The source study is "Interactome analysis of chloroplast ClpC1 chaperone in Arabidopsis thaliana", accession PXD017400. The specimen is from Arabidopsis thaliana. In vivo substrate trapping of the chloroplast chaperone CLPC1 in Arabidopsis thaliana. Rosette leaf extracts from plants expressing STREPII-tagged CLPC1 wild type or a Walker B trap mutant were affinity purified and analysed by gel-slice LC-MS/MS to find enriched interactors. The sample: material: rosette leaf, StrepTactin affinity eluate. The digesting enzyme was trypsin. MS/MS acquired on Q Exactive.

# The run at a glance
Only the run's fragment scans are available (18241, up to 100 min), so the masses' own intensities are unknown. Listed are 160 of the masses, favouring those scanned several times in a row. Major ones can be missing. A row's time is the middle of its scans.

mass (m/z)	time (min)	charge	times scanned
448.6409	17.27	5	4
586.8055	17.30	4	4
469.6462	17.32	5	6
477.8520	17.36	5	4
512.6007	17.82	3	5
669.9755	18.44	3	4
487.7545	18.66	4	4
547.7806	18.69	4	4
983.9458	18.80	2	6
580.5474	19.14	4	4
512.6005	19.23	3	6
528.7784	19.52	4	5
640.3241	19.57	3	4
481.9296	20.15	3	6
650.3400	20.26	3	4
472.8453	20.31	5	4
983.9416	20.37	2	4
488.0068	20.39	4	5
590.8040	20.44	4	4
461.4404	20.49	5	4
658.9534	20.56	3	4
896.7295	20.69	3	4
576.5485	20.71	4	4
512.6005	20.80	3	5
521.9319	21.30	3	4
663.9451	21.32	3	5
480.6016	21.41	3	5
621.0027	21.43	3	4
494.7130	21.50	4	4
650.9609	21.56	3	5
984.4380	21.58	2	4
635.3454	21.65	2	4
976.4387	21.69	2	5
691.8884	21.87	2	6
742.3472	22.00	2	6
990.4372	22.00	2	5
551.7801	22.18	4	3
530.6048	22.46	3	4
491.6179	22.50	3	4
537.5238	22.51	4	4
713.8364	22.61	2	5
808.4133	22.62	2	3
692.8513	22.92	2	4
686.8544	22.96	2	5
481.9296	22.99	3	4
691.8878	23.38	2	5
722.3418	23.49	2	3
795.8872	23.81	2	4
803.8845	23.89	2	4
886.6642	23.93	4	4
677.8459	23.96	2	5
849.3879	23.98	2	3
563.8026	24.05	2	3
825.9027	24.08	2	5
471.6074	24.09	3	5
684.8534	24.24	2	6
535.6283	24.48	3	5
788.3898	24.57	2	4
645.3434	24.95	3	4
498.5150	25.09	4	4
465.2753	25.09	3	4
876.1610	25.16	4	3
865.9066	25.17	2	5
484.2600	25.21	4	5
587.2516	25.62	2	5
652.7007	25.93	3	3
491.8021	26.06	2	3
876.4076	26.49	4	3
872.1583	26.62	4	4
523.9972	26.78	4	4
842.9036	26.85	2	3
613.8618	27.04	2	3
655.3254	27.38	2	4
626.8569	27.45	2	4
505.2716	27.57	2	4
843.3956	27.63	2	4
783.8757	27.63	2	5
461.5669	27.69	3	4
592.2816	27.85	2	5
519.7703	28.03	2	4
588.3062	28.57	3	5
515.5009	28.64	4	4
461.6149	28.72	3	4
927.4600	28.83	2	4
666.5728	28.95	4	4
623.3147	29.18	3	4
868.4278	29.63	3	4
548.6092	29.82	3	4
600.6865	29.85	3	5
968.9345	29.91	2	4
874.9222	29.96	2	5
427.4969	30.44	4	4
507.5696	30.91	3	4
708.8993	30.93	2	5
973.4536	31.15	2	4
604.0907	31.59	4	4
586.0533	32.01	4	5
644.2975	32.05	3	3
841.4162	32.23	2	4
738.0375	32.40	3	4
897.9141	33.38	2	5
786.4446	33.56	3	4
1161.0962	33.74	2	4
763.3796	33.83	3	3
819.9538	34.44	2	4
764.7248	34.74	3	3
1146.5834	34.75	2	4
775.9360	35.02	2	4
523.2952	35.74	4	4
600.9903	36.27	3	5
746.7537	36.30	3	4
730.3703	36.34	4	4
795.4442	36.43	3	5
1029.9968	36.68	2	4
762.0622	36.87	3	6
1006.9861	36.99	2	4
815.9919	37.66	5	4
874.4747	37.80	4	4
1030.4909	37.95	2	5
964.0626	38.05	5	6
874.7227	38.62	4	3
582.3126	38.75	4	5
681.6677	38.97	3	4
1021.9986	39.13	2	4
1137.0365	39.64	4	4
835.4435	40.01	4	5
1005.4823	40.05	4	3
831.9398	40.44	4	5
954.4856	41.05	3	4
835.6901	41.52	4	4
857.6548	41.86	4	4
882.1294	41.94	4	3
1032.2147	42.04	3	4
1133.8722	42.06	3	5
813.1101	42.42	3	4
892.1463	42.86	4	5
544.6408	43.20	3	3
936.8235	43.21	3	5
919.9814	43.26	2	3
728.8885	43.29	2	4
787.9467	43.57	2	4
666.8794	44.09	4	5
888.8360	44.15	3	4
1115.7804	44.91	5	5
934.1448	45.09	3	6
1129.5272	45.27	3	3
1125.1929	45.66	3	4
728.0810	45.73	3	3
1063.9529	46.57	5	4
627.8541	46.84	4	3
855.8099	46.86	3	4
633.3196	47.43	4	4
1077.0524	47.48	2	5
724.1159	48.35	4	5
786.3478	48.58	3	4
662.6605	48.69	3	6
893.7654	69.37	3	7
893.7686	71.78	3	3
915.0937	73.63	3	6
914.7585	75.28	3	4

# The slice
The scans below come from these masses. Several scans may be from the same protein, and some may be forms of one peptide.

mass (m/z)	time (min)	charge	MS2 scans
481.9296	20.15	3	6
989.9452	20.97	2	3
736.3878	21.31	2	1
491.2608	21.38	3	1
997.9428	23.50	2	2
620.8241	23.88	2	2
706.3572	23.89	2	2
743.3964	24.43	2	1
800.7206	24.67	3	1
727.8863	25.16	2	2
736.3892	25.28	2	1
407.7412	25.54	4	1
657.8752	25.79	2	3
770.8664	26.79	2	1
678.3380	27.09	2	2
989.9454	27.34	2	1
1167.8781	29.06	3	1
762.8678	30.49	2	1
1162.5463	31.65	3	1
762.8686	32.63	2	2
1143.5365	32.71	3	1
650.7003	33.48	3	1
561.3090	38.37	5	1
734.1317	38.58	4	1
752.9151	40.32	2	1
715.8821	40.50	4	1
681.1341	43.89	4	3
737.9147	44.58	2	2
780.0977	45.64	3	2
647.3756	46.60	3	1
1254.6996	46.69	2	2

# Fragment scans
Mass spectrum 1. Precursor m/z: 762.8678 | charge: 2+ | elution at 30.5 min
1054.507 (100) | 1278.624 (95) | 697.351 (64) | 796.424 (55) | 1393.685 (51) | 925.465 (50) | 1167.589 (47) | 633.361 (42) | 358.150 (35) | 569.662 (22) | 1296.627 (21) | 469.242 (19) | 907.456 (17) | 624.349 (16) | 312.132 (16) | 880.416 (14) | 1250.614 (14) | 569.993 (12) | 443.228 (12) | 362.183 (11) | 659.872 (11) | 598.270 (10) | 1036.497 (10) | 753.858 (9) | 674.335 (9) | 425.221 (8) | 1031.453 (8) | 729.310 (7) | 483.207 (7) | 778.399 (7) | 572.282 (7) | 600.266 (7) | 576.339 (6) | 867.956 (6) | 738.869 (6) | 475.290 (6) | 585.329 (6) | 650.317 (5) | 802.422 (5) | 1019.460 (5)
Possible peptides:
#1 MPT[Formyl]LEEYGTNLTK: 90%
Explained peaks: {"1054.507": "y_9", "1278.624": "y_11-H2O", "697.351": "y_12 2+", "796.424": "y_7", "1393.685": "y_12", "925.465": "y_8", "1167.589": "y_10", "633.361": "y_6", "358.150": "b_3", "1296.627": "y_11", "907.456": "y_8-H2O", "598.270": "internal PT[Formyl]LEE", "1036.497": "y_9-H2O", "753.858": "parent-H2O 2+", "729.310": "b_6", "778.399": "y_7-H2O", "600.266": "b_5", "576.339": "y_5", "475.290": "y_4"}

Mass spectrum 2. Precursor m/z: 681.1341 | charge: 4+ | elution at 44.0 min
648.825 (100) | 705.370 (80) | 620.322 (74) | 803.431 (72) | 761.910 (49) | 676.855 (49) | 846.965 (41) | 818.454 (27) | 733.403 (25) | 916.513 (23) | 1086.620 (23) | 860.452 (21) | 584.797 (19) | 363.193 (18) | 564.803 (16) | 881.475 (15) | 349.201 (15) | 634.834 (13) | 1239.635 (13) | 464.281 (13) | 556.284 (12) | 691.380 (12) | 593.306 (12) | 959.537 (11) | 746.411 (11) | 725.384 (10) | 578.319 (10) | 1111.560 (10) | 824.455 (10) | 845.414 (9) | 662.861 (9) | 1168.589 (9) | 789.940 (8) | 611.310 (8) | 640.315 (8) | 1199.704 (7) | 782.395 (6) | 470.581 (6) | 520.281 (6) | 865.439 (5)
Possible peptides: none found

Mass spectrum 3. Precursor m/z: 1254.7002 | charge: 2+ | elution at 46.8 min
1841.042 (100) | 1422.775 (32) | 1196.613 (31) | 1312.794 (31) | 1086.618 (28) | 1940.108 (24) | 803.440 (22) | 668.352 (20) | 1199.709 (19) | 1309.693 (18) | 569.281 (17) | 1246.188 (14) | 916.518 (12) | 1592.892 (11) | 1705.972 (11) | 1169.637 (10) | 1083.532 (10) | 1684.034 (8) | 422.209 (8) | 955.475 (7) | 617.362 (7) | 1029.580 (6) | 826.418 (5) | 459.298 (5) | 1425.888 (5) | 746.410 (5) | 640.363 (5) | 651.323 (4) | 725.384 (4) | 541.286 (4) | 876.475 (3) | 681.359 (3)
Possible peptides:
#1 LGHNFVGTEQILLGLIGEGTGIAAK: 99%
Explained peaks: {"1841.042": "y_19", "1422.775": "b_13", "1196.613": "b_11", "1312.794": "y_14", "1086.618": "y_12", "1940.108": "y_20", "803.440": "y_9", "668.352": "b_6", "1199.709": "y_13", "1309.693": "b_12", "569.281": "b_5", "1246.188": "parent-NH3 2+", "916.518": "y_10", "1592.892": "b_15", "1705.972": "b_16", "1169.637": "y_23 2+", "1083.532": "b_10", "422.209": "b_4", "955.475": "b_9", "617.362": "y_7", "1029.580": "y_11", "826.418": "b_8", "459.298": "y_5", "1425.888": "y_15", "746.410": "y_8", "640.363": "a_6", "651.323": "b_6-NH3", "725.384": "b_7"}

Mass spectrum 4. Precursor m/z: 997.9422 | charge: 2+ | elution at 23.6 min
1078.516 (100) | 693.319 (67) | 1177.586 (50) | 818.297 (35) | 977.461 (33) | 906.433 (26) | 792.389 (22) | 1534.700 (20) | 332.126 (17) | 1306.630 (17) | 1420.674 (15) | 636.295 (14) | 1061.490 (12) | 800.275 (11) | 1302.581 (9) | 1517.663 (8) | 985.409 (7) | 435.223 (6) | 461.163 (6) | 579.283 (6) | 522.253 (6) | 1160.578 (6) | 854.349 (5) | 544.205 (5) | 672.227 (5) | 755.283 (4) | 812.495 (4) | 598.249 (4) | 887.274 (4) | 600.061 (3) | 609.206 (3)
Possible peptides:
#1 [Formyl]-M[Oxidation]VGENNEVTANVGGGSSSNK: 85%
Explained peaks: {"1078.516": "y_12", "693.319": "y_8", "1177.586": "y_13", "818.297": "b_7", "977.461": "y_11", "906.433": "y_10", "792.389": "y_9", "1534.700": "y_16", "332.126": "b_3", "1306.630": "y_14", "1420.674": "y_15", "636.295": "y_7", "1061.490": "y_12-NH3", "800.275": "b_7-H2O", "1302.581": "b_12", "1517.663": "y_16-NH3", "435.223": "y_4", "461.163": "b_4", "579.283": "y_6", "522.253": "y_5", "672.227": "b_6-NH3"}

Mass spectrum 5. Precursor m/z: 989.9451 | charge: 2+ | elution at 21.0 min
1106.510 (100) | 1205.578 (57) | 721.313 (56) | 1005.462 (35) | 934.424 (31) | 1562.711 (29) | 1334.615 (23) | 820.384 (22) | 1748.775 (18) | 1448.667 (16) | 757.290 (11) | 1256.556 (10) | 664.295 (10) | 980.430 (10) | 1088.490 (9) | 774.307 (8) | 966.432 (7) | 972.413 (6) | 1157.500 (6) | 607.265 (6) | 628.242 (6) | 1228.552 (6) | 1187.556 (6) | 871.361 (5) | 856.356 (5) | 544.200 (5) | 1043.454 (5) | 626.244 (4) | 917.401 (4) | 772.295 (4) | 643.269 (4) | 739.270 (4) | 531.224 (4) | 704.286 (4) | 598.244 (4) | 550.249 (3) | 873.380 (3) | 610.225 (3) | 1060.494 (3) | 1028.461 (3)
Possible peptides:
#1 MVGENNEVTANVGGGS[Formyl]SSNK: 30%
#2 MVGENNEVTANVGGGSS[Formyl]SNK: 30%
#3 MVGENNEVTANVGGGSSS[Formyl]NK: 30%
Explained peaks (top candidate): {"1106.510": "y_12", "1205.578": "y_13", "721.313": "y_8", "1005.462": "y_11", "934.424": "y_10", "1562.711": "y_16", "1334.615": "y_14", "820.384": "y_9", "1748.775": "y_18", "1448.667": "y_15", "757.290": "b_7-NH3", "664.295": "y_7", "1088.490": "y_12-H2O", "774.307": "b_7", "607.265": "y_6", "628.242": "b_6-NH3", "856.356": "b_8-NH3", "917.401": "y_10-NH3", "531.224": "b_5", "704.286": "y_8-NH3", "550.249": "y_5", "873.380": "b_8"}

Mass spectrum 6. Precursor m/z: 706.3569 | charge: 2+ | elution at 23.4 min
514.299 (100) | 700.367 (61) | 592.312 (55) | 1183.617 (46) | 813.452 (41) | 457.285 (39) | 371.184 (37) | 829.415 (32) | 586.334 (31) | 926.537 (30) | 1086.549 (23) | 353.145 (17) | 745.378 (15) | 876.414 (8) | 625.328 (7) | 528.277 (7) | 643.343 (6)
Possible peptides:
#1 NNPC[Carbamidomethyl]LIGE[Carbamidomethyl]PGVGK: 40%
#2 NNPC[Carbamidomethyl]LIGEPGVGK[Carbamidomethyl]: 25%
Explained peaks (top candidate): {"700.367": "y_7", "592.312": "y_11 2+", "1183.617": "y_11", "813.452": "y_8", "457.285": "y_5", "926.537": "y_9", "625.328": "y_6-H2O", "643.343": "y_6"}

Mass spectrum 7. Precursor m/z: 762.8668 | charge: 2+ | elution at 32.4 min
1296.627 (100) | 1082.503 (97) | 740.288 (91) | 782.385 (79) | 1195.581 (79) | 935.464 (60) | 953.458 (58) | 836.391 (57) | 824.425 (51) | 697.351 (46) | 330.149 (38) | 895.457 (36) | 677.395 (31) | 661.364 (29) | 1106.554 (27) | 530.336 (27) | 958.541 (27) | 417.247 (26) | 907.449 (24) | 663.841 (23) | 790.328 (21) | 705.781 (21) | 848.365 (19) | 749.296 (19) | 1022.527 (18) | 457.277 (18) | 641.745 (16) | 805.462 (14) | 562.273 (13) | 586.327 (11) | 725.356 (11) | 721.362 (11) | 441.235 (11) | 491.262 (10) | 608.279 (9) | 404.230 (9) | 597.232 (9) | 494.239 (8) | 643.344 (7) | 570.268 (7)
Possible peptides:
#1 MPTLEEYGT[Formyl]NLTK: 45%
#2 MPTLEEYGTNLT[Formyl]K: 40%
Explained peaks (top candidate): {"1296.627": "y_11", "1082.503": "y_9", "1195.581": "y_10", "935.464": "y_8-H2O", "953.458": "y_8", "824.425": "y_7", "697.351": "y_12 2+", "330.149": "b_3", "661.364": "y_6", "457.277": "y_4-H2O", "586.327": "y_5-H2O", "441.235": "internal PTLE", "643.344": "y_6-H2O"}

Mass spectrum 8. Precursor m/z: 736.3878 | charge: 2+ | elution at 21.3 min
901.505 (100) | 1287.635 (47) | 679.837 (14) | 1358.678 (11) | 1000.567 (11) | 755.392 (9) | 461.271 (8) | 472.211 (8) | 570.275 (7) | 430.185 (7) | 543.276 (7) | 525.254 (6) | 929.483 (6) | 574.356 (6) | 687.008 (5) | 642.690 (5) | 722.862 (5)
Possible peptides:
#1 IAS[Formyl]GDVPETIEGKK: 40%
Explained peaks: {"901.505": "y_8", "1287.635": "y_12", "679.837": "y_13 2+", "1358.678": "y_13", "1000.567": "y_9", "461.271": "y_4", "472.211": "b_5", "570.275": "internal PETIE", "574.356": "y_5"}

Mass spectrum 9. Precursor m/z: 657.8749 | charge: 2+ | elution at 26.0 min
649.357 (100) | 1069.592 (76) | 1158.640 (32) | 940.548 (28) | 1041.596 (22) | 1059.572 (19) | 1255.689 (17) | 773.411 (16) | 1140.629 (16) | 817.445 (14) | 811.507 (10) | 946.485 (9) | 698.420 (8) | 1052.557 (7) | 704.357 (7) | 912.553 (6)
Possible peptides:
#1 RVLELSLEEAR: 99%
Explained peaks: {"649.357": "parent-NH3 2+", "1069.592": "b_9", "1158.640": "y_10", "940.548": "b_8", "1041.596": "a_9", "1059.572": "y_9", "1140.629": "b_10", "817.445": "y_7", "811.507": "b_7", "946.485": "y_8", "698.420": "b_6", "1052.557": "b_9-NH3", "704.357": "y_6", "912.553": "a_8"}

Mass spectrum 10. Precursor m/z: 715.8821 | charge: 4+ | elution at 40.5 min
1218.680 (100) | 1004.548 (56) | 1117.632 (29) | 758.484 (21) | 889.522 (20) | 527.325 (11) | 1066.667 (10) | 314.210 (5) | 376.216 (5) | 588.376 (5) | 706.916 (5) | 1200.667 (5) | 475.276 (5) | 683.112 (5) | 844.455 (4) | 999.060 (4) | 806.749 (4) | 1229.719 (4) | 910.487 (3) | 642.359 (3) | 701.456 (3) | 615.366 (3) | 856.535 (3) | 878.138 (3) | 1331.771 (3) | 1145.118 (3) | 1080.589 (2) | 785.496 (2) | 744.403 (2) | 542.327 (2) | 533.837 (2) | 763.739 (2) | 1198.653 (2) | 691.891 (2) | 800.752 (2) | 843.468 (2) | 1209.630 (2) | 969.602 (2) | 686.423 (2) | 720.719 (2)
Possible peptides:
#1 MPTLEEYGTNLTKLAEEGKLDPVVGR: 90%
Explained peaks: {"527.325": "y_5", "683.112": "y_25 4+", "844.455": "y_23 3+", "999.060": "y_19 2+", "806.749": "y_22 3+", "910.487": "y_25 3+", "642.359": "y_6", "878.138": "y_24 3+", "1145.118": "y_21 2+", "1080.589": "y_20 2+", "763.739": "y_21 3+", "1198.653": "y_11", "691.891": "y_13 2+", "1209.630": "y_22 2+", "720.719": "y_20 3+"}
Likely also present: VITLDMGLLVAGTK, charge 2, m/z 715.92; its peaks: b_3 314.210, y_6 588.376, y_7 701.456, y_8 758.484, b_8 843.468, y_9 889.522, y_10 1004.548, y_11 1117.632, y_12 1218.680, y_13 1331.771

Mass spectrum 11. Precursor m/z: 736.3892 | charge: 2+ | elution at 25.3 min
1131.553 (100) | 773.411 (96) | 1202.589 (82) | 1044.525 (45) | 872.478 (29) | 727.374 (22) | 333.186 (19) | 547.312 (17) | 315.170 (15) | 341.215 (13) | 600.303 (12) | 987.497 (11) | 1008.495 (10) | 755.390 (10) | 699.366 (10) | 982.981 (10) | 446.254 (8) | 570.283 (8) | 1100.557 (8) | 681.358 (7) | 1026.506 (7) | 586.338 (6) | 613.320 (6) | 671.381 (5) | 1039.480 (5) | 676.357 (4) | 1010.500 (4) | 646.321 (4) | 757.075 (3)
Possible peptides:
#1 RIASGDVPETIEGK: 90%
Explained peaks: {"1131.553": "y_11", "773.411": "y_7", "1202.589": "y_12", "1044.525": "y_10", "872.478": "y_8", "727.374": "parent-H2O 2+", "547.312": "y_5", "315.170": "y_3-H2O", "600.303": "b_6", "987.497": "y_9", "1008.495": "b_10-H2O", "755.390": "y_7-H2O", "699.366": "b_7", "446.254": "y_4", "681.358": "b_7-H2O", "1026.506": "b_10", "671.381": "a_7", "676.357": "y_6"}

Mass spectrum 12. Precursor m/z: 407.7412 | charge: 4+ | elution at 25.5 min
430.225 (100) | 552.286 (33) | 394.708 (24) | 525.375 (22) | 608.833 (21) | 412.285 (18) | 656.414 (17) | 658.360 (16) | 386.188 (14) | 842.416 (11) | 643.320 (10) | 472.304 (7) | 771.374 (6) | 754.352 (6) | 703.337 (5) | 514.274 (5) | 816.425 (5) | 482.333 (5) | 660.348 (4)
Possible peptides:
#1 AIKVIMLAQEEARR: 99%
Explained peaks: {"430.225": "y_7 2+", "552.286": "y_9 2+", "394.708": "y_6 2+", "525.375": "b_5", "608.833": "y_10 2+", "412.285": "b_4", "656.414": "b_6", "658.360": "y_11 2+", "386.188": "y_6-NH3 2+", "842.416": "y_7-NH3", "643.320": "y_5-NH3", "771.374": "y_6-NH3", "514.274": "y_4-NH3", "660.348": "y_5"}

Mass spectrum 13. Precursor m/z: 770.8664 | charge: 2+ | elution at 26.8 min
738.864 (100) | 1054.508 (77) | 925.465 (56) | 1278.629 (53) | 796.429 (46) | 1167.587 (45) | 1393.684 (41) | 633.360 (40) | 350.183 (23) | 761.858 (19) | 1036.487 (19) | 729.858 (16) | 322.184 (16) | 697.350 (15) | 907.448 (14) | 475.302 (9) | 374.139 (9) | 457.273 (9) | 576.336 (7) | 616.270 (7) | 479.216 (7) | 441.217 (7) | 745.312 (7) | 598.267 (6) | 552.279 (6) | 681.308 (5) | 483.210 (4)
Against scan 1, this peptide measures about 16.00 Da heavier. Recurring here: that scan's y_5, y_6, y_7, y_8, y_9, y_10, y_12 and y_12 2+. Moved by the same mass: that scan's b_3 to 374.139, b_5 to 616.270, b_6 to 745.312.
Possible peptides:
#1 M[Oxidation]PT[Formyl]LEEYGTNLTK: 85%
Explained peaks: {"738.864": "parent-CH4SO 2+", "1054.508": "y_9", "925.465": "y_8", "1278.629": "y_11-H2O", "796.429": "y_7", "1167.587": "y_10", "1393.684": "y_12", "633.360": "y_6", "761.858": "parent-H2O 2+", "1036.487": "y_9-H2O", "697.350": "y_12 2+", "907.448": "y_8-H2O", "374.139": "b_3", "457.273": "y_4-H2O", "576.336": "y_5", "616.270": "b_5", "745.312": "b_6", "681.308": "b_6-CH4SO"}

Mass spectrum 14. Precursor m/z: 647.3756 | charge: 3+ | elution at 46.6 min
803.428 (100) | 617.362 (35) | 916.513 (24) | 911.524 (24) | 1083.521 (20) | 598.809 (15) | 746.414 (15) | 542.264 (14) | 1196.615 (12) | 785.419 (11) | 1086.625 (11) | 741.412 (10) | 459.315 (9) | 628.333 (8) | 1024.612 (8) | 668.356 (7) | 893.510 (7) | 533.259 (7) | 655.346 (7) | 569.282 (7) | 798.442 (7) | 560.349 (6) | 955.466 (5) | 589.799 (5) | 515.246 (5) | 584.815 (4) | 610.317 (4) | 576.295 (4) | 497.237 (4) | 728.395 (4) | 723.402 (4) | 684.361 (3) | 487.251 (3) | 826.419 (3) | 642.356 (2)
Relative to scan 3, the neutral mass is about 568.28 Da lighter. Shared peaks include scan 3's y_7, y_8, y_9, y_10 and y_12. Moved by the same mass: scan 3's b_10 to 515.246 (b_5 here), b_11 to 628.333 (b_6 here), b_12 to 741.412 (b_7 here), b_15 to 1024.612 (b_10 here).
Possible peptides:
#1 VGTEQILLGLIGEGTGIAAK: 99%
Explained peaks: {"803.428": "y_9", "617.362": "y_7", "916.513": "y_10", "911.524": "b_9", "746.414": "y_8", "785.419": "y_9-H2O", "1086.625": "y_12", "741.412": "b_7", "628.333": "b_6", "1024.612": "b_10", "893.510": "b_9-H2O", "560.349": "y_6", "515.246": "b_5", "610.317": "b_6-H2O", "497.237": "b_5-H2O", "728.395": "y_8-H2O", "723.402": "b_7-H2O", "487.251": "a_5"}

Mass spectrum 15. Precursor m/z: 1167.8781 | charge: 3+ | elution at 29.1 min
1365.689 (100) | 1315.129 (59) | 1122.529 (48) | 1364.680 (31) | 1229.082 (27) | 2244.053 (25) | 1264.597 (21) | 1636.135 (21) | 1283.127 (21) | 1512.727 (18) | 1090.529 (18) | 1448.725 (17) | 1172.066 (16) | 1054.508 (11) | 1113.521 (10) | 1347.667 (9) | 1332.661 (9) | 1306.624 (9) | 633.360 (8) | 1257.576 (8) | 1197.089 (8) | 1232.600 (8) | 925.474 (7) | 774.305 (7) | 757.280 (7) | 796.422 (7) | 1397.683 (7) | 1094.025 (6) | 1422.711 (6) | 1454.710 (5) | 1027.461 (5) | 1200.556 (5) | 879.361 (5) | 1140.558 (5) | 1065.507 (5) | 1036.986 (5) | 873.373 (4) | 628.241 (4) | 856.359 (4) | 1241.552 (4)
Possible peptides:
#1 MVGENNEVTANVGGGSSSNK[Carbamidomethyl]M[Oxidation]PTLEEYGTNLTK: 35%
Explained peaks: {"1365.689": "y_12", "1315.129": "y_25 2+", "1122.529": "y_21 2+", "1364.680": "y_26 2+", "1229.082": "y_23 2+", "2244.053": "y_21", "1264.597": "y_24 2+", "1283.127": "y_25-CH4SO 2+", "1512.727": "y_13", "1090.529": "y_21-CH4SO 2+", "1448.725": "y_13-CH4SO", "1172.066": "y_22 2+", "1054.508": "y_9", "1113.521": "y_21-H2O 2+", "1347.667": "y_12-H2O", "1332.661": "y_26-CH4SO 2+", "1306.624": "y_25-NH3 2+", "633.360": "y_6", "1197.089": "y_23-CH4SO 2+", "1232.600": "y_24-CH4SO 2+", "925.474": "y_8", "774.305": "b_7", "757.280": "b_7-NH3", "796.422": "y_7", "1094.025": "y_20 2+", "1027.461": "b_10-H2O", "1065.507": "y_19 2+", "1036.986": "y_18 2+", "873.373": "b_8", "628.241": "b_6-NH3", "856.359": "b_8-NH3", "1241.552": "b_12-NH3"}

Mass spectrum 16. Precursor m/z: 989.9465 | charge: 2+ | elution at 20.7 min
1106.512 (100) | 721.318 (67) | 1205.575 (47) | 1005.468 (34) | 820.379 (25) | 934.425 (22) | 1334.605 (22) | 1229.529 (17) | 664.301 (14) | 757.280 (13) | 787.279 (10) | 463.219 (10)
Possible peptides:
#1 MVGENNEVTANVGGGSS[Formyl]SNK: 15%
#2 MVGENNEVTANVGGGSSS[Formyl]NK: 15%
Explained peaks (top candidate): {"1106.512": "y_12", "721.318": "y_8", "1205.575": "y_13", "1005.468": "y_11", "820.379": "y_9", "934.425": "y_10", "1334.605": "y_14", "664.301": "y_7", "757.280": "b_7-NH3", "463.219": "y_4"}

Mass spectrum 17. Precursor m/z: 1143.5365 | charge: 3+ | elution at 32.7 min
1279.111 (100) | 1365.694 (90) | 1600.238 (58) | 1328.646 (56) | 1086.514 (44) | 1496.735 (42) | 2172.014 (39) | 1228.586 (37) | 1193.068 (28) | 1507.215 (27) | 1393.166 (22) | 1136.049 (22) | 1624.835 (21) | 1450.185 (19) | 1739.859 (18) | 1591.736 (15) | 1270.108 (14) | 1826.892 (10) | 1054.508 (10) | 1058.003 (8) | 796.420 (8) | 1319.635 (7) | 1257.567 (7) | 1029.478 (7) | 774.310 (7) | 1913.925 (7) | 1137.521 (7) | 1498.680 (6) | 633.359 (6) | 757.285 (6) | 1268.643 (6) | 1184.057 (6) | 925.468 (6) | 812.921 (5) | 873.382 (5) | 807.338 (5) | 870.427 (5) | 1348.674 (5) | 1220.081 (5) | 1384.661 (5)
Relative to scan 1, this peptide measures about 1903.87 Da heavier. The peaks in common include scan 1's y_6, y_7, y_8 and y_9.
Possible peptides:
#1 MVGENNEVTANVGGGSSSNKMPTLEEYGTNLTK: 90%
Explained peaks: {"1365.694": "y_12", "1496.735": "y_13", "1624.835": "y_14", "1270.108": "y_25-NH3 2+", "1054.508": "y_9", "796.420": "y_7", "1319.635": "y_26-NH3 2+", "774.310": "b_7", "633.359": "y_6", "757.285": "b_7-NH3", "1268.643": "y_11", "1184.057": "y_23-NH3 2+", "925.468": "y_8", "812.921": "y_14 2+", "873.382": "b_8", "1348.674": "y_12-NH3"}

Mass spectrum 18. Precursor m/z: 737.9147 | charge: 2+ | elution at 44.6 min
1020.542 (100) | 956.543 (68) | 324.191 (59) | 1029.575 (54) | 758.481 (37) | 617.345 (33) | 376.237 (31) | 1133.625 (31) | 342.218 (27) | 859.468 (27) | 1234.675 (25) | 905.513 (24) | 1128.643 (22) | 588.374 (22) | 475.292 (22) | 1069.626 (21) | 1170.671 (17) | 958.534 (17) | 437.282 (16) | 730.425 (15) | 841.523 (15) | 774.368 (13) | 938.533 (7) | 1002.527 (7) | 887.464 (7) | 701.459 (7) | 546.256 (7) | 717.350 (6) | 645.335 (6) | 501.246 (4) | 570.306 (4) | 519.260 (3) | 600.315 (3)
Possible peptides:
#1 [Formyl]-VITLDM[Oxidation]GLLVAGTK: 85%
Explained peaks: {"1020.542": "y_10", "956.543": "y_10-CH4SO", "324.191": "b_3-H2O", "758.481": "y_8", "1133.625": "y_11", "1234.675": "y_12", "905.513": "y_9", "588.374": "y_6", "475.292": "y_5", "1069.626": "y_11-CH4SO", "1170.671": "y_12-CH4SO", "437.282": "b_4-H2O", "774.368": "b_7", "1002.527": "y_10-H2O", "887.464": "b_8", "701.459": "y_7", "717.350": "b_6"}

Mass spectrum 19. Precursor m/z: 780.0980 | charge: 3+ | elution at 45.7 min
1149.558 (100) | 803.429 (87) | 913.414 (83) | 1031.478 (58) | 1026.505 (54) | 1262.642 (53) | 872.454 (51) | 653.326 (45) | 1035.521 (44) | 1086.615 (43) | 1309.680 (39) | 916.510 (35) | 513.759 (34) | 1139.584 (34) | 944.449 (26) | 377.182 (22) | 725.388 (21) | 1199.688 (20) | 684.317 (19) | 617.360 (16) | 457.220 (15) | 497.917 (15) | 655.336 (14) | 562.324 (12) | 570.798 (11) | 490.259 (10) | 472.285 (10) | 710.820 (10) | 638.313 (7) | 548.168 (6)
Against scan 3, the neutral mass is about 170.11 Da lighter. Recurring here: that scan's y_7, y_9, y_10, y_12 and y_13. Moved by the same mass: that scan's b_10 to 913.414 (b_8 here), b_11 to 1026.505 (b_9 here), b_12 to 1139.584 (b_10 here).
Possible peptides:
#1 HNFVGTEQILLGLIGEGTGIAAK: 90%
Explained peaks: {"803.429": "y_9", "913.414": "b_8", "1026.505": "b_9", "1086.615": "y_12", "1309.680": "b_12", "916.510": "y_10", "513.759": "b_9 2+", "1139.584": "b_10", "1199.688": "y_13", "617.360": "y_7", "457.220": "b_8 2+", "655.336": "b_12 2+", "638.313": "b_6-H2O"}

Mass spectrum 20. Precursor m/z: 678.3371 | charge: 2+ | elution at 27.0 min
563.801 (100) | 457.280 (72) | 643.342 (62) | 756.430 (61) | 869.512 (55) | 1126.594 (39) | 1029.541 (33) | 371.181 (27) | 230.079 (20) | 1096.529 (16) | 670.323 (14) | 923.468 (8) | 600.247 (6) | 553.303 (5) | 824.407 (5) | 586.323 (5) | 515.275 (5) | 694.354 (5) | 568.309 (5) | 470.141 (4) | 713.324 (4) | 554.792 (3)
Possible peptides:
#1 NN[Deamidated]PC[Carbamidomethyl]LIGEPGVGK: 50%
#2 N[Deamidated]NPC[Carbamidomethyl]LIGEPGVGK: 45%
Explained peaks (top candidate): {"563.801": "y_11 2+", "457.280": "y_5", "643.342": "y_7", "756.430": "y_8", "869.512": "y_9", "1126.594": "y_11", "1029.541": "y_10", "230.079": "b_2", "670.323": "internal PC[Carbamidomethyl]LIGE", "600.247": "b_5", "586.323": "y_6", "515.275": "y_10 2+", "568.309": "y_6-H2O", "470.141": "b_4-NH3", "713.324": "b_6", "554.792": "y_11-H2O 2+"}

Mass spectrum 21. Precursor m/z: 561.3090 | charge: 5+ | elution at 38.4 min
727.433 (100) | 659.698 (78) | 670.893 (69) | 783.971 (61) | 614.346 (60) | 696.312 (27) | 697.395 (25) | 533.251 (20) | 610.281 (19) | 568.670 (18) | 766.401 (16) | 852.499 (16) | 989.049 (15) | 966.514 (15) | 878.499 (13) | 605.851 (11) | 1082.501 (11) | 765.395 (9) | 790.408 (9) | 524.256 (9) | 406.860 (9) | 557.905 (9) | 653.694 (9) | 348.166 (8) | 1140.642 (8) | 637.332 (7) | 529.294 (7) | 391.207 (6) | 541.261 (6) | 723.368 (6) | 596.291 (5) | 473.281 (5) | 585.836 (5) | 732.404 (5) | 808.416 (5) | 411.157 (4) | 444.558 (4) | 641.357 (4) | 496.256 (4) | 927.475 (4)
Possible peptides:
#1 QLGHNYIGSEHLLLGLLREGEGVAAR: 90%
Explained peaks: {"727.433": "y_14 2+", "659.698": "y_19 3+", "670.893": "y_13 2+", "783.971": "y_15 2+", "614.346": "y_12 2+", "696.312": "b_6-NH3", "697.395": "y_20 3+", "533.251": "b_5-NH3", "610.281": "b_11-NH3 2+", "568.670": "y_16 3+", "852.499": "y_16 2+", "989.049": "y_19 2+", "1082.501": "b_10-NH3", "557.905": "parent-NH3 5+", "348.166": "b_6-H2O 2+", "529.294": "y_10 2+", "541.261": "b_10-H2O 2+", "723.368": "b_13-NH3 2+", "473.281": "y_5", "585.836": "y_11 2+", "808.416": "b_7-H2O", "927.475": "y_9-NH3"}

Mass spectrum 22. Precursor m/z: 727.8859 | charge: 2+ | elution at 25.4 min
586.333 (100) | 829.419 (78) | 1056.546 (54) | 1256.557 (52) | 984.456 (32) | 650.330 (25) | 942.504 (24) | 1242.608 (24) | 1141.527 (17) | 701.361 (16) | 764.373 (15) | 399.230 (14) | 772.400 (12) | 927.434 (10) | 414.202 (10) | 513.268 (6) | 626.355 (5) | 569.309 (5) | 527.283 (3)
Possible peptides:
#1 VLE[Carbamidomethyl]NLGADPSNIR: 65%
#2 [Carbamidomethyl]-VLENLGADPSNIR: 25%
Explained peaks (top candidate): {"586.333": "y_5", "829.419": "y_8", "1056.546": "y_10", "942.504": "y_9", "1242.608": "y_11", "701.361": "y_6", "399.230": "b_3", "772.400": "y_7", "414.202": "internal LE[Carbamidomethyl]N", "513.268": "b_4", "626.355": "b_5", "569.309": "y_5-NH3", "527.283": "internal LE[Carbamidomethyl]NL"}

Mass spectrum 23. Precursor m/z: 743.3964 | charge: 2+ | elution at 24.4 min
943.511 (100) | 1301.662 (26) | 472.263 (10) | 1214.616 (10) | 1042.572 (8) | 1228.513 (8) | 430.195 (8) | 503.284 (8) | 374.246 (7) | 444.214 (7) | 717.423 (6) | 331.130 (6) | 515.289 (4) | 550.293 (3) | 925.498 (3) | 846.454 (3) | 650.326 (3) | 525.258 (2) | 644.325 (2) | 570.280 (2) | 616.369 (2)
Possible peptides:
#1 IASGDVPETIEGK[Acetyl]K: 99%
Explained peaks: {"943.511": "y_8", "1301.662": "y_12", "472.263": "y_8 2+", "1214.616": "y_11", "1042.572": "y_9", "503.284": "y_4", "374.246": "y_3", "444.214": "b_5", "717.423": "y_6", "925.498": "y_8-H2O", "846.454": "y_7", "525.258": "b_6-H2O", "570.280": "internal PETIE", "616.369": "y_5"}

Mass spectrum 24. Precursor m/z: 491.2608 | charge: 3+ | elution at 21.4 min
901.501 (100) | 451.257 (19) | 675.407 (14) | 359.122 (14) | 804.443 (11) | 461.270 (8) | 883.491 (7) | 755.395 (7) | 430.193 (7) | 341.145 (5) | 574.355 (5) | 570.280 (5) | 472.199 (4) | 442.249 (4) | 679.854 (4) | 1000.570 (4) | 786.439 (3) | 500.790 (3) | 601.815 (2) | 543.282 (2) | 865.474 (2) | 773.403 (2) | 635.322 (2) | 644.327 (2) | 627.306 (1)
Possible peptides:
#1 IAS[Formyl]GDVPETIEGKK: 75%
#2 [Formyl]-IASGDVPETIEGKK: 10%
Explained peaks (top candidate): {"901.501": "y_8", "451.257": "y_8 2+", "675.407": "y_6", "359.122": "internal AS[Formyl]GD", "804.443": "y_7", "461.270": "y_4", "883.491": "y_8-H2O", "574.355": "y_5", "570.280": "internal PETIE", "472.199": "b_5", "442.249": "y_8-H2O 2+", "679.854": "y_13 2+", "1000.570": "y_9", "786.439": "y_7-H2O", "500.790": "y_9 2+", "635.322": "y_12-H2O 2+", "644.327": "y_12 2+"}

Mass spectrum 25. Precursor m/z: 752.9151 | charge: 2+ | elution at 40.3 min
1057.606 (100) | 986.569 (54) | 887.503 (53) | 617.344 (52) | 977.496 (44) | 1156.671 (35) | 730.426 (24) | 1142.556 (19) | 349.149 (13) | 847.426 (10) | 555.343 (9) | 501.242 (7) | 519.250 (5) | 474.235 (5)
Possible peptides:
#1 GSGFVVVEIPFTPR: 90%
Explained peaks: {"1057.606": "y_9", "617.344": "y_5", "1156.671": "y_10", "730.426": "y_6", "349.149": "b_4"}

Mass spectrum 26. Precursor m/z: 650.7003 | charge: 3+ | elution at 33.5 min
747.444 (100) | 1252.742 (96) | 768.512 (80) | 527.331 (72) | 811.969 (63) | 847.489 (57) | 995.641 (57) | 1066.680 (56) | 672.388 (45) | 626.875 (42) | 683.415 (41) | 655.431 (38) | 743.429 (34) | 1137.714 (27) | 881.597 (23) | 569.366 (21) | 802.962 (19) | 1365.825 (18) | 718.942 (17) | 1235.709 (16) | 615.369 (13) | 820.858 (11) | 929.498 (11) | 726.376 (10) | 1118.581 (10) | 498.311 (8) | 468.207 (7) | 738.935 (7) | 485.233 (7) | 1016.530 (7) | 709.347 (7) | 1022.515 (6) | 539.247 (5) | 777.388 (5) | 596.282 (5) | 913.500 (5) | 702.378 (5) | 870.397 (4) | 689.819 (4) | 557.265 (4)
Possible peptides:
#1 GAGAAEGAIDAANILKPALAR: 99%
Explained peaks: {"747.444": "y_15 2+", "1252.742": "y_12", "768.512": "y_7", "527.331": "y_5", "811.969": "y_16 2+", "847.489": "y_17 2+", "995.641": "y_9", "1066.680": "y_10", "626.875": "y_12 2+", "683.415": "y_13 2+", "655.431": "y_6", "1137.714": "y_11", "881.597": "y_8", "569.366": "y_11 2+", "802.962": "y_16-H2O 2+", "1365.825": "y_13", "718.942": "y_14 2+", "1235.709": "y_12-NH3", "738.935": "y_15-NH3 2+"}

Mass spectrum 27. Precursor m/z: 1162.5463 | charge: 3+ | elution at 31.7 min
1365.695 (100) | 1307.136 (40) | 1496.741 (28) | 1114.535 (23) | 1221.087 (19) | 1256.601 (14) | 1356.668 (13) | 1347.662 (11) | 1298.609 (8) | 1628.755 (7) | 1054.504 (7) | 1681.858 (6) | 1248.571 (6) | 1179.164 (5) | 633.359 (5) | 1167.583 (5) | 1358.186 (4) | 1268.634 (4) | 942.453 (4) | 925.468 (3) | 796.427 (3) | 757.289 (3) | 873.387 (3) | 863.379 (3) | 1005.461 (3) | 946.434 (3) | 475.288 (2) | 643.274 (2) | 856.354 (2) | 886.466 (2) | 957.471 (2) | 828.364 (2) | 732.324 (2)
Possible peptides:
#1 MVGENNEVTANVGGGSSSNK[Carbamidomethyl]MPTLEEYGTNLTK: 40%
Explained peaks: {"1365.695": "y_12", "1307.136": "y_25 2+", "1496.741": "y_13", "1114.535": "y_21 2+", "1221.087": "y_23 2+", "1256.601": "y_24 2+", "1356.668": "y_26 2+", "1298.609": "y_25-NH3 2+", "1054.504": "y_9", "1681.858": "y_14", "633.359": "y_6", "1167.583": "y_10", "1268.634": "y_11", "925.468": "y_8", "796.427": "y_7", "757.289": "b_7-NH3", "873.387": "b_8", "475.288": "y_4", "856.354": "b_8-NH3"}

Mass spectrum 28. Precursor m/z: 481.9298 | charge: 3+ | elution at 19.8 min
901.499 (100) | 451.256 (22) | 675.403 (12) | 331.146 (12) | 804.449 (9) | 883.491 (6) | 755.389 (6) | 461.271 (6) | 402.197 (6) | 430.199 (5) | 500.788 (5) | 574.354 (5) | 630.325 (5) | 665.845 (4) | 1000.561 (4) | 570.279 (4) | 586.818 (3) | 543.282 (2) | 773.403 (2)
Compared with scan 23, the neutral mass is about 42.01 Da lighter. Moved by the same mass: that scan's y_4 to 461.271, y_5 to 574.354, y_6 to 675.403, y_7 to 804.449, y_8 to 901.499.
Possible peptides:
#1 IASGDVPETIEGKK: 99%
Explained peaks: {"901.499": "y_8", "451.256": "y_8 2+", "675.403": "y_6", "804.449": "y_7", "883.491": "y_8-H2O", "461.271": "y_4", "500.788": "y_9 2+", "574.354": "y_5", "630.325": "y_12 2+", "665.845": "y_13 2+", "1000.561": "y_9", "570.279": "internal PETIE", "586.818": "y_11 2+", "543.282": "b_6"}

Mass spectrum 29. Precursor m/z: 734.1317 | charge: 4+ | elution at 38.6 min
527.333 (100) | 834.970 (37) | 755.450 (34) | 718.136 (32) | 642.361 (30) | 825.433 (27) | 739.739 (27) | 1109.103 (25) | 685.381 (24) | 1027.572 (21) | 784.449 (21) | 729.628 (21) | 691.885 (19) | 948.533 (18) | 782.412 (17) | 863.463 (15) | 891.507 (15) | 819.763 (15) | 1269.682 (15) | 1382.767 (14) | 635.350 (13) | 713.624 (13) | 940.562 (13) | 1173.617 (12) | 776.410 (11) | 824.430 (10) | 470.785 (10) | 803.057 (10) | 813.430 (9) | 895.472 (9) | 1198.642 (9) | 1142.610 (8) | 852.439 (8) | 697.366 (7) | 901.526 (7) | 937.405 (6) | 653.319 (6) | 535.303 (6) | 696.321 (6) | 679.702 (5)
Against scan 10, the neutral mass is about 73.00 Da heavier. The peaks in common include scan 10's y_5, y_6, y_11 and y_13 2+.
Possible peptides:
#1 M[Oxidation]PTLEEYGTNLTK[Carbamidomethyl]LAEEGKLDPVVGR: 90%
Explained peaks: {"527.333": "y_5", "834.970": "y_15 2+", "755.450": "y_7", "718.136": "parent-CH4SO 4+", "642.361": "y_6", "739.739": "y_20 3+", "1109.103": "y_20 2+", "685.381": "y_19 3+", "1027.572": "y_19 2+", "784.449": "y_14 2+", "729.628": "parent-H2O 4+", "691.885": "y_13 2+", "948.533": "y_17 2+", "863.463": "y_23 3+", "891.507": "y_16 2+", "1269.682": "y_12", "1382.767": "y_13", "635.350": "y_12 2+", "940.562": "y_9", "1173.617": "y_21 2+", "470.785": "y_9 2+", "803.057": "b_21 3+", "1198.642": "y_11", "937.405": "b_8", "653.319": "b_6-CH4SO", "535.303": "y_10 2+"}

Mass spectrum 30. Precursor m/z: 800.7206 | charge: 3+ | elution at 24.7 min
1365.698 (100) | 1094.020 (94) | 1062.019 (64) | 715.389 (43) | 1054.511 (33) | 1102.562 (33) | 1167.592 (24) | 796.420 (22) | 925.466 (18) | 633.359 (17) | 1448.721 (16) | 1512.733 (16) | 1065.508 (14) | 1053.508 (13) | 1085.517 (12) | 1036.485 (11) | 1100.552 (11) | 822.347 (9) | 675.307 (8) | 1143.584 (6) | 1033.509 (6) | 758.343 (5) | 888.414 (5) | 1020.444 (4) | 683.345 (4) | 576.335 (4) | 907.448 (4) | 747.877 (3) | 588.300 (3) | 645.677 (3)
Compared with scan 13, this peptide measures about 859.42 Da heavier. Recurring here: that scan's y_5, y_6, y_7, y_8, y_9 and y_10.
Possible peptides:
#1 NVGGGSSSNKM[Oxidation]PTLEEYGTNLTK: 99%
Explained peaks: {"1365.698": "y_12", "1094.020": "y_21 2+", "1062.019": "y_21-CH4SO 2+", "1054.511": "y_9", "1167.592": "y_10", "796.420": "y_7", "925.466": "y_8", "633.359": "y_6", "1512.733": "y_13", "1065.508": "y_20 2+", "1085.517": "y_21-NH3 2+", "1036.485": "y_9-H2O", "1033.509": "y_20-CH4SO 2+", "888.414": "b_10", "1020.444": "b_20 2+", "683.345": "y_12 2+", "576.335": "y_5", "907.448": "y_8-H2O"}

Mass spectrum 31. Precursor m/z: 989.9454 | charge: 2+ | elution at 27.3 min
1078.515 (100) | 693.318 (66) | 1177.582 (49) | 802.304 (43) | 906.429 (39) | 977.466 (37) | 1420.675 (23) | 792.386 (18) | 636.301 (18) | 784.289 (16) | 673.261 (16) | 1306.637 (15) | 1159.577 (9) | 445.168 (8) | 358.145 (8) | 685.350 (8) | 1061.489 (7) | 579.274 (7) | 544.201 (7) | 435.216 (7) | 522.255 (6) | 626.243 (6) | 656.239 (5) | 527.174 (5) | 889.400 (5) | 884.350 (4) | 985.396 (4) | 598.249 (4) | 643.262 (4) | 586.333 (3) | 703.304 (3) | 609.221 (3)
Relative to scan 4, this peptide measures about 15.99 Da lighter. Recurring here: that scan's y_7, y_8, y_9, y_10, y_11, y_12, y_13 and y_15. Shifted by that mass: scan 4's b_7 to 802.304.
Possible peptides:
#1 [Formyl]-MVGENNEVTANVGGGSSSNK: 80%
Explained peaks: {"1078.515": "y_12", "693.318": "y_8", "1177.582": "y_13", "802.304": "b_7", "906.429": "y_10", "977.466": "y_11", "1420.675": "y_15", "792.386": "y_9", "636.301": "y_7", "784.289": "b_7-H2O", "673.261": "b_6", "1159.577": "y_13-H2O", "1061.489": "y_12-NH3", "579.274": "y_6", "435.216": "y_4", "522.255": "y_5", "656.239": "b_6-NH3", "889.400": "y_10-NH3", "884.350": "b_8-NH3", "985.396": "b_9-NH3"}

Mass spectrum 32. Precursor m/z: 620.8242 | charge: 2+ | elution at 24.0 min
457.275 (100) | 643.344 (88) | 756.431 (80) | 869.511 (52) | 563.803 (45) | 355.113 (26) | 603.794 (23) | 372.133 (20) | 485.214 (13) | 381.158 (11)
Possible peptides:
#1 NPC[Carbamidomethyl]LIGEPGVGK: 90%
Explained peaks: {"457.275": "y_5", "643.344": "y_7", "756.431": "y_8", "869.511": "y_9", "563.803": "y_11 2+", "355.113": "b_3-NH3", "372.133": "b_3", "485.214": "b_4"}

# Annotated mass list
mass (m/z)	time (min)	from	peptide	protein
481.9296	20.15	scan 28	IASGDVPETIEGKK	CLPC1
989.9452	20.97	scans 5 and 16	MVGENNEVTANVGGGS[Formyl]SSNK (site uncertain)	CLPC1
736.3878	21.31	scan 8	IAS[Formyl]GDVPETIEGKK (only a guess)	CLPC1, if the peptide is right
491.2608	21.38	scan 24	IAS[Formyl]GDVPETIEGKK (site uncertain)	CLPC1
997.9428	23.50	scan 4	[Formyl]-M[Oxidation]VGENNEVTANVGGGSSSNK	CLPC1
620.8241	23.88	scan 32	NPC[Carbamidomethyl]LIGEPGVGK	CLPC1 (or a close relative)
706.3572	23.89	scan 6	NNPC[Carbamidomethyl]LIGE[Carbamidomethyl]PGVGK (only a guess)	CLPC1 (or a close relative), if the peptide is right
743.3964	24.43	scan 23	IASGDVPETIEGK[Acetyl]K	CLPC1
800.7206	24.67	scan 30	NVGGGSSSNKM[Oxidation]PTLEEYGTNLTK	CLPC1
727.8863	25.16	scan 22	VLE[Carbamidomethyl]NLGADPSNIR (site uncertain)	CLPC1 (or a close relative)
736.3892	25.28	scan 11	RIASGDVPETIEGK	CLPC1 (or a close relative)
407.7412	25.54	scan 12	AIKVIMLAQEEARR	CLPC1
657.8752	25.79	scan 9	RVLELSLEEAR	CLPC1 (or a close relative)
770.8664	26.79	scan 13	M[Oxidation]PT[Formyl]LEEYGTNLTK	CLPC1 (or a close relative)
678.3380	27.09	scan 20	NN[Deamidated]PC[Carbamidomethyl]LIGEPGVGK (site uncertain)	CLPC1 (or a close relative)
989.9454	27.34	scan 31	[Formyl]-MVGENNEVTANVGGGSSSNK (uncertain)	CLPC1, if the peptide is right
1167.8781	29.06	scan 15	MVGENNEVTANVGGGSSSNK[Carbamidomethyl]M[Oxidation]PTLEEYGTNLTK (only a guess)	CLPC1, if the peptide is right
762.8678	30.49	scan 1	MPT[Formyl]LEEYGTNLTK	CLPC1 (or a close relative)
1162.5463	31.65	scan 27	MVGENNEVTANVGGGSSSNK[Carbamidomethyl]MPTLEEYGTNLTK (only a guess)	CLPC1, if the peptide is right
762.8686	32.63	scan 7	MPTLEEYGT[Formyl]NLTK (site uncertain)	CLPC1 (or a close relative)
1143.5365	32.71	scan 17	MVGENNEVTANVGGGSSSNKMPTLEEYGTNLTK	CLPC1
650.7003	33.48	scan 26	GAGAAEGAIDAANILKPALAR	CLPC1 (or a close relative)
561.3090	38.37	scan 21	QLGHNYIGSEHLLLGLLREGEGVAAR	CLPC1 (or a close relative)
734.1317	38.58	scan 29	M[Oxidation]PTLEEYGTNLTK[Carbamidomethyl]LAEEGKLDPVVGR	CLPC1 (or a close relative)
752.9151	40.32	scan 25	GSGFVVVEIPFTPR	a variant or close relative of CLPC1
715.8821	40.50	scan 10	MPTLEEYGTNLTKLAEEGKLDPVVGR	CLPC1 (or a close relative)
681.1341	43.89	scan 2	no label	-
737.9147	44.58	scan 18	[Formyl]-VITLDM[Oxidation]GLLVAGTK	CLPC1 (or a close relative)
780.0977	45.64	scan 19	HNFVGTEQILLGLIGEGTGIAAK	CLPC1 (or a close relative)
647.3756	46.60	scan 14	VGTEQILLGLIGEGTGIAAK	CLPC1 (or a close relative)
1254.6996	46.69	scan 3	LGHNFVGTEQILLGLIGEGTGIAAK	CLPC1 (or a close relative)

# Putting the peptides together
- Scans 1, 3, 4, 5, 7, 9, 10, 11, 12, 13, 14, 17, 18, 19, 20, 21, 22, 23, 24, 25, 26, 28, 29, 30 and 32: 19 peptides of Chaperone protein ClpC1, chloroplastic (CLPC1, Q9FI56) or of its close relatives. Scans 6, 8, 15, 16, 27 and 31 may belong here too.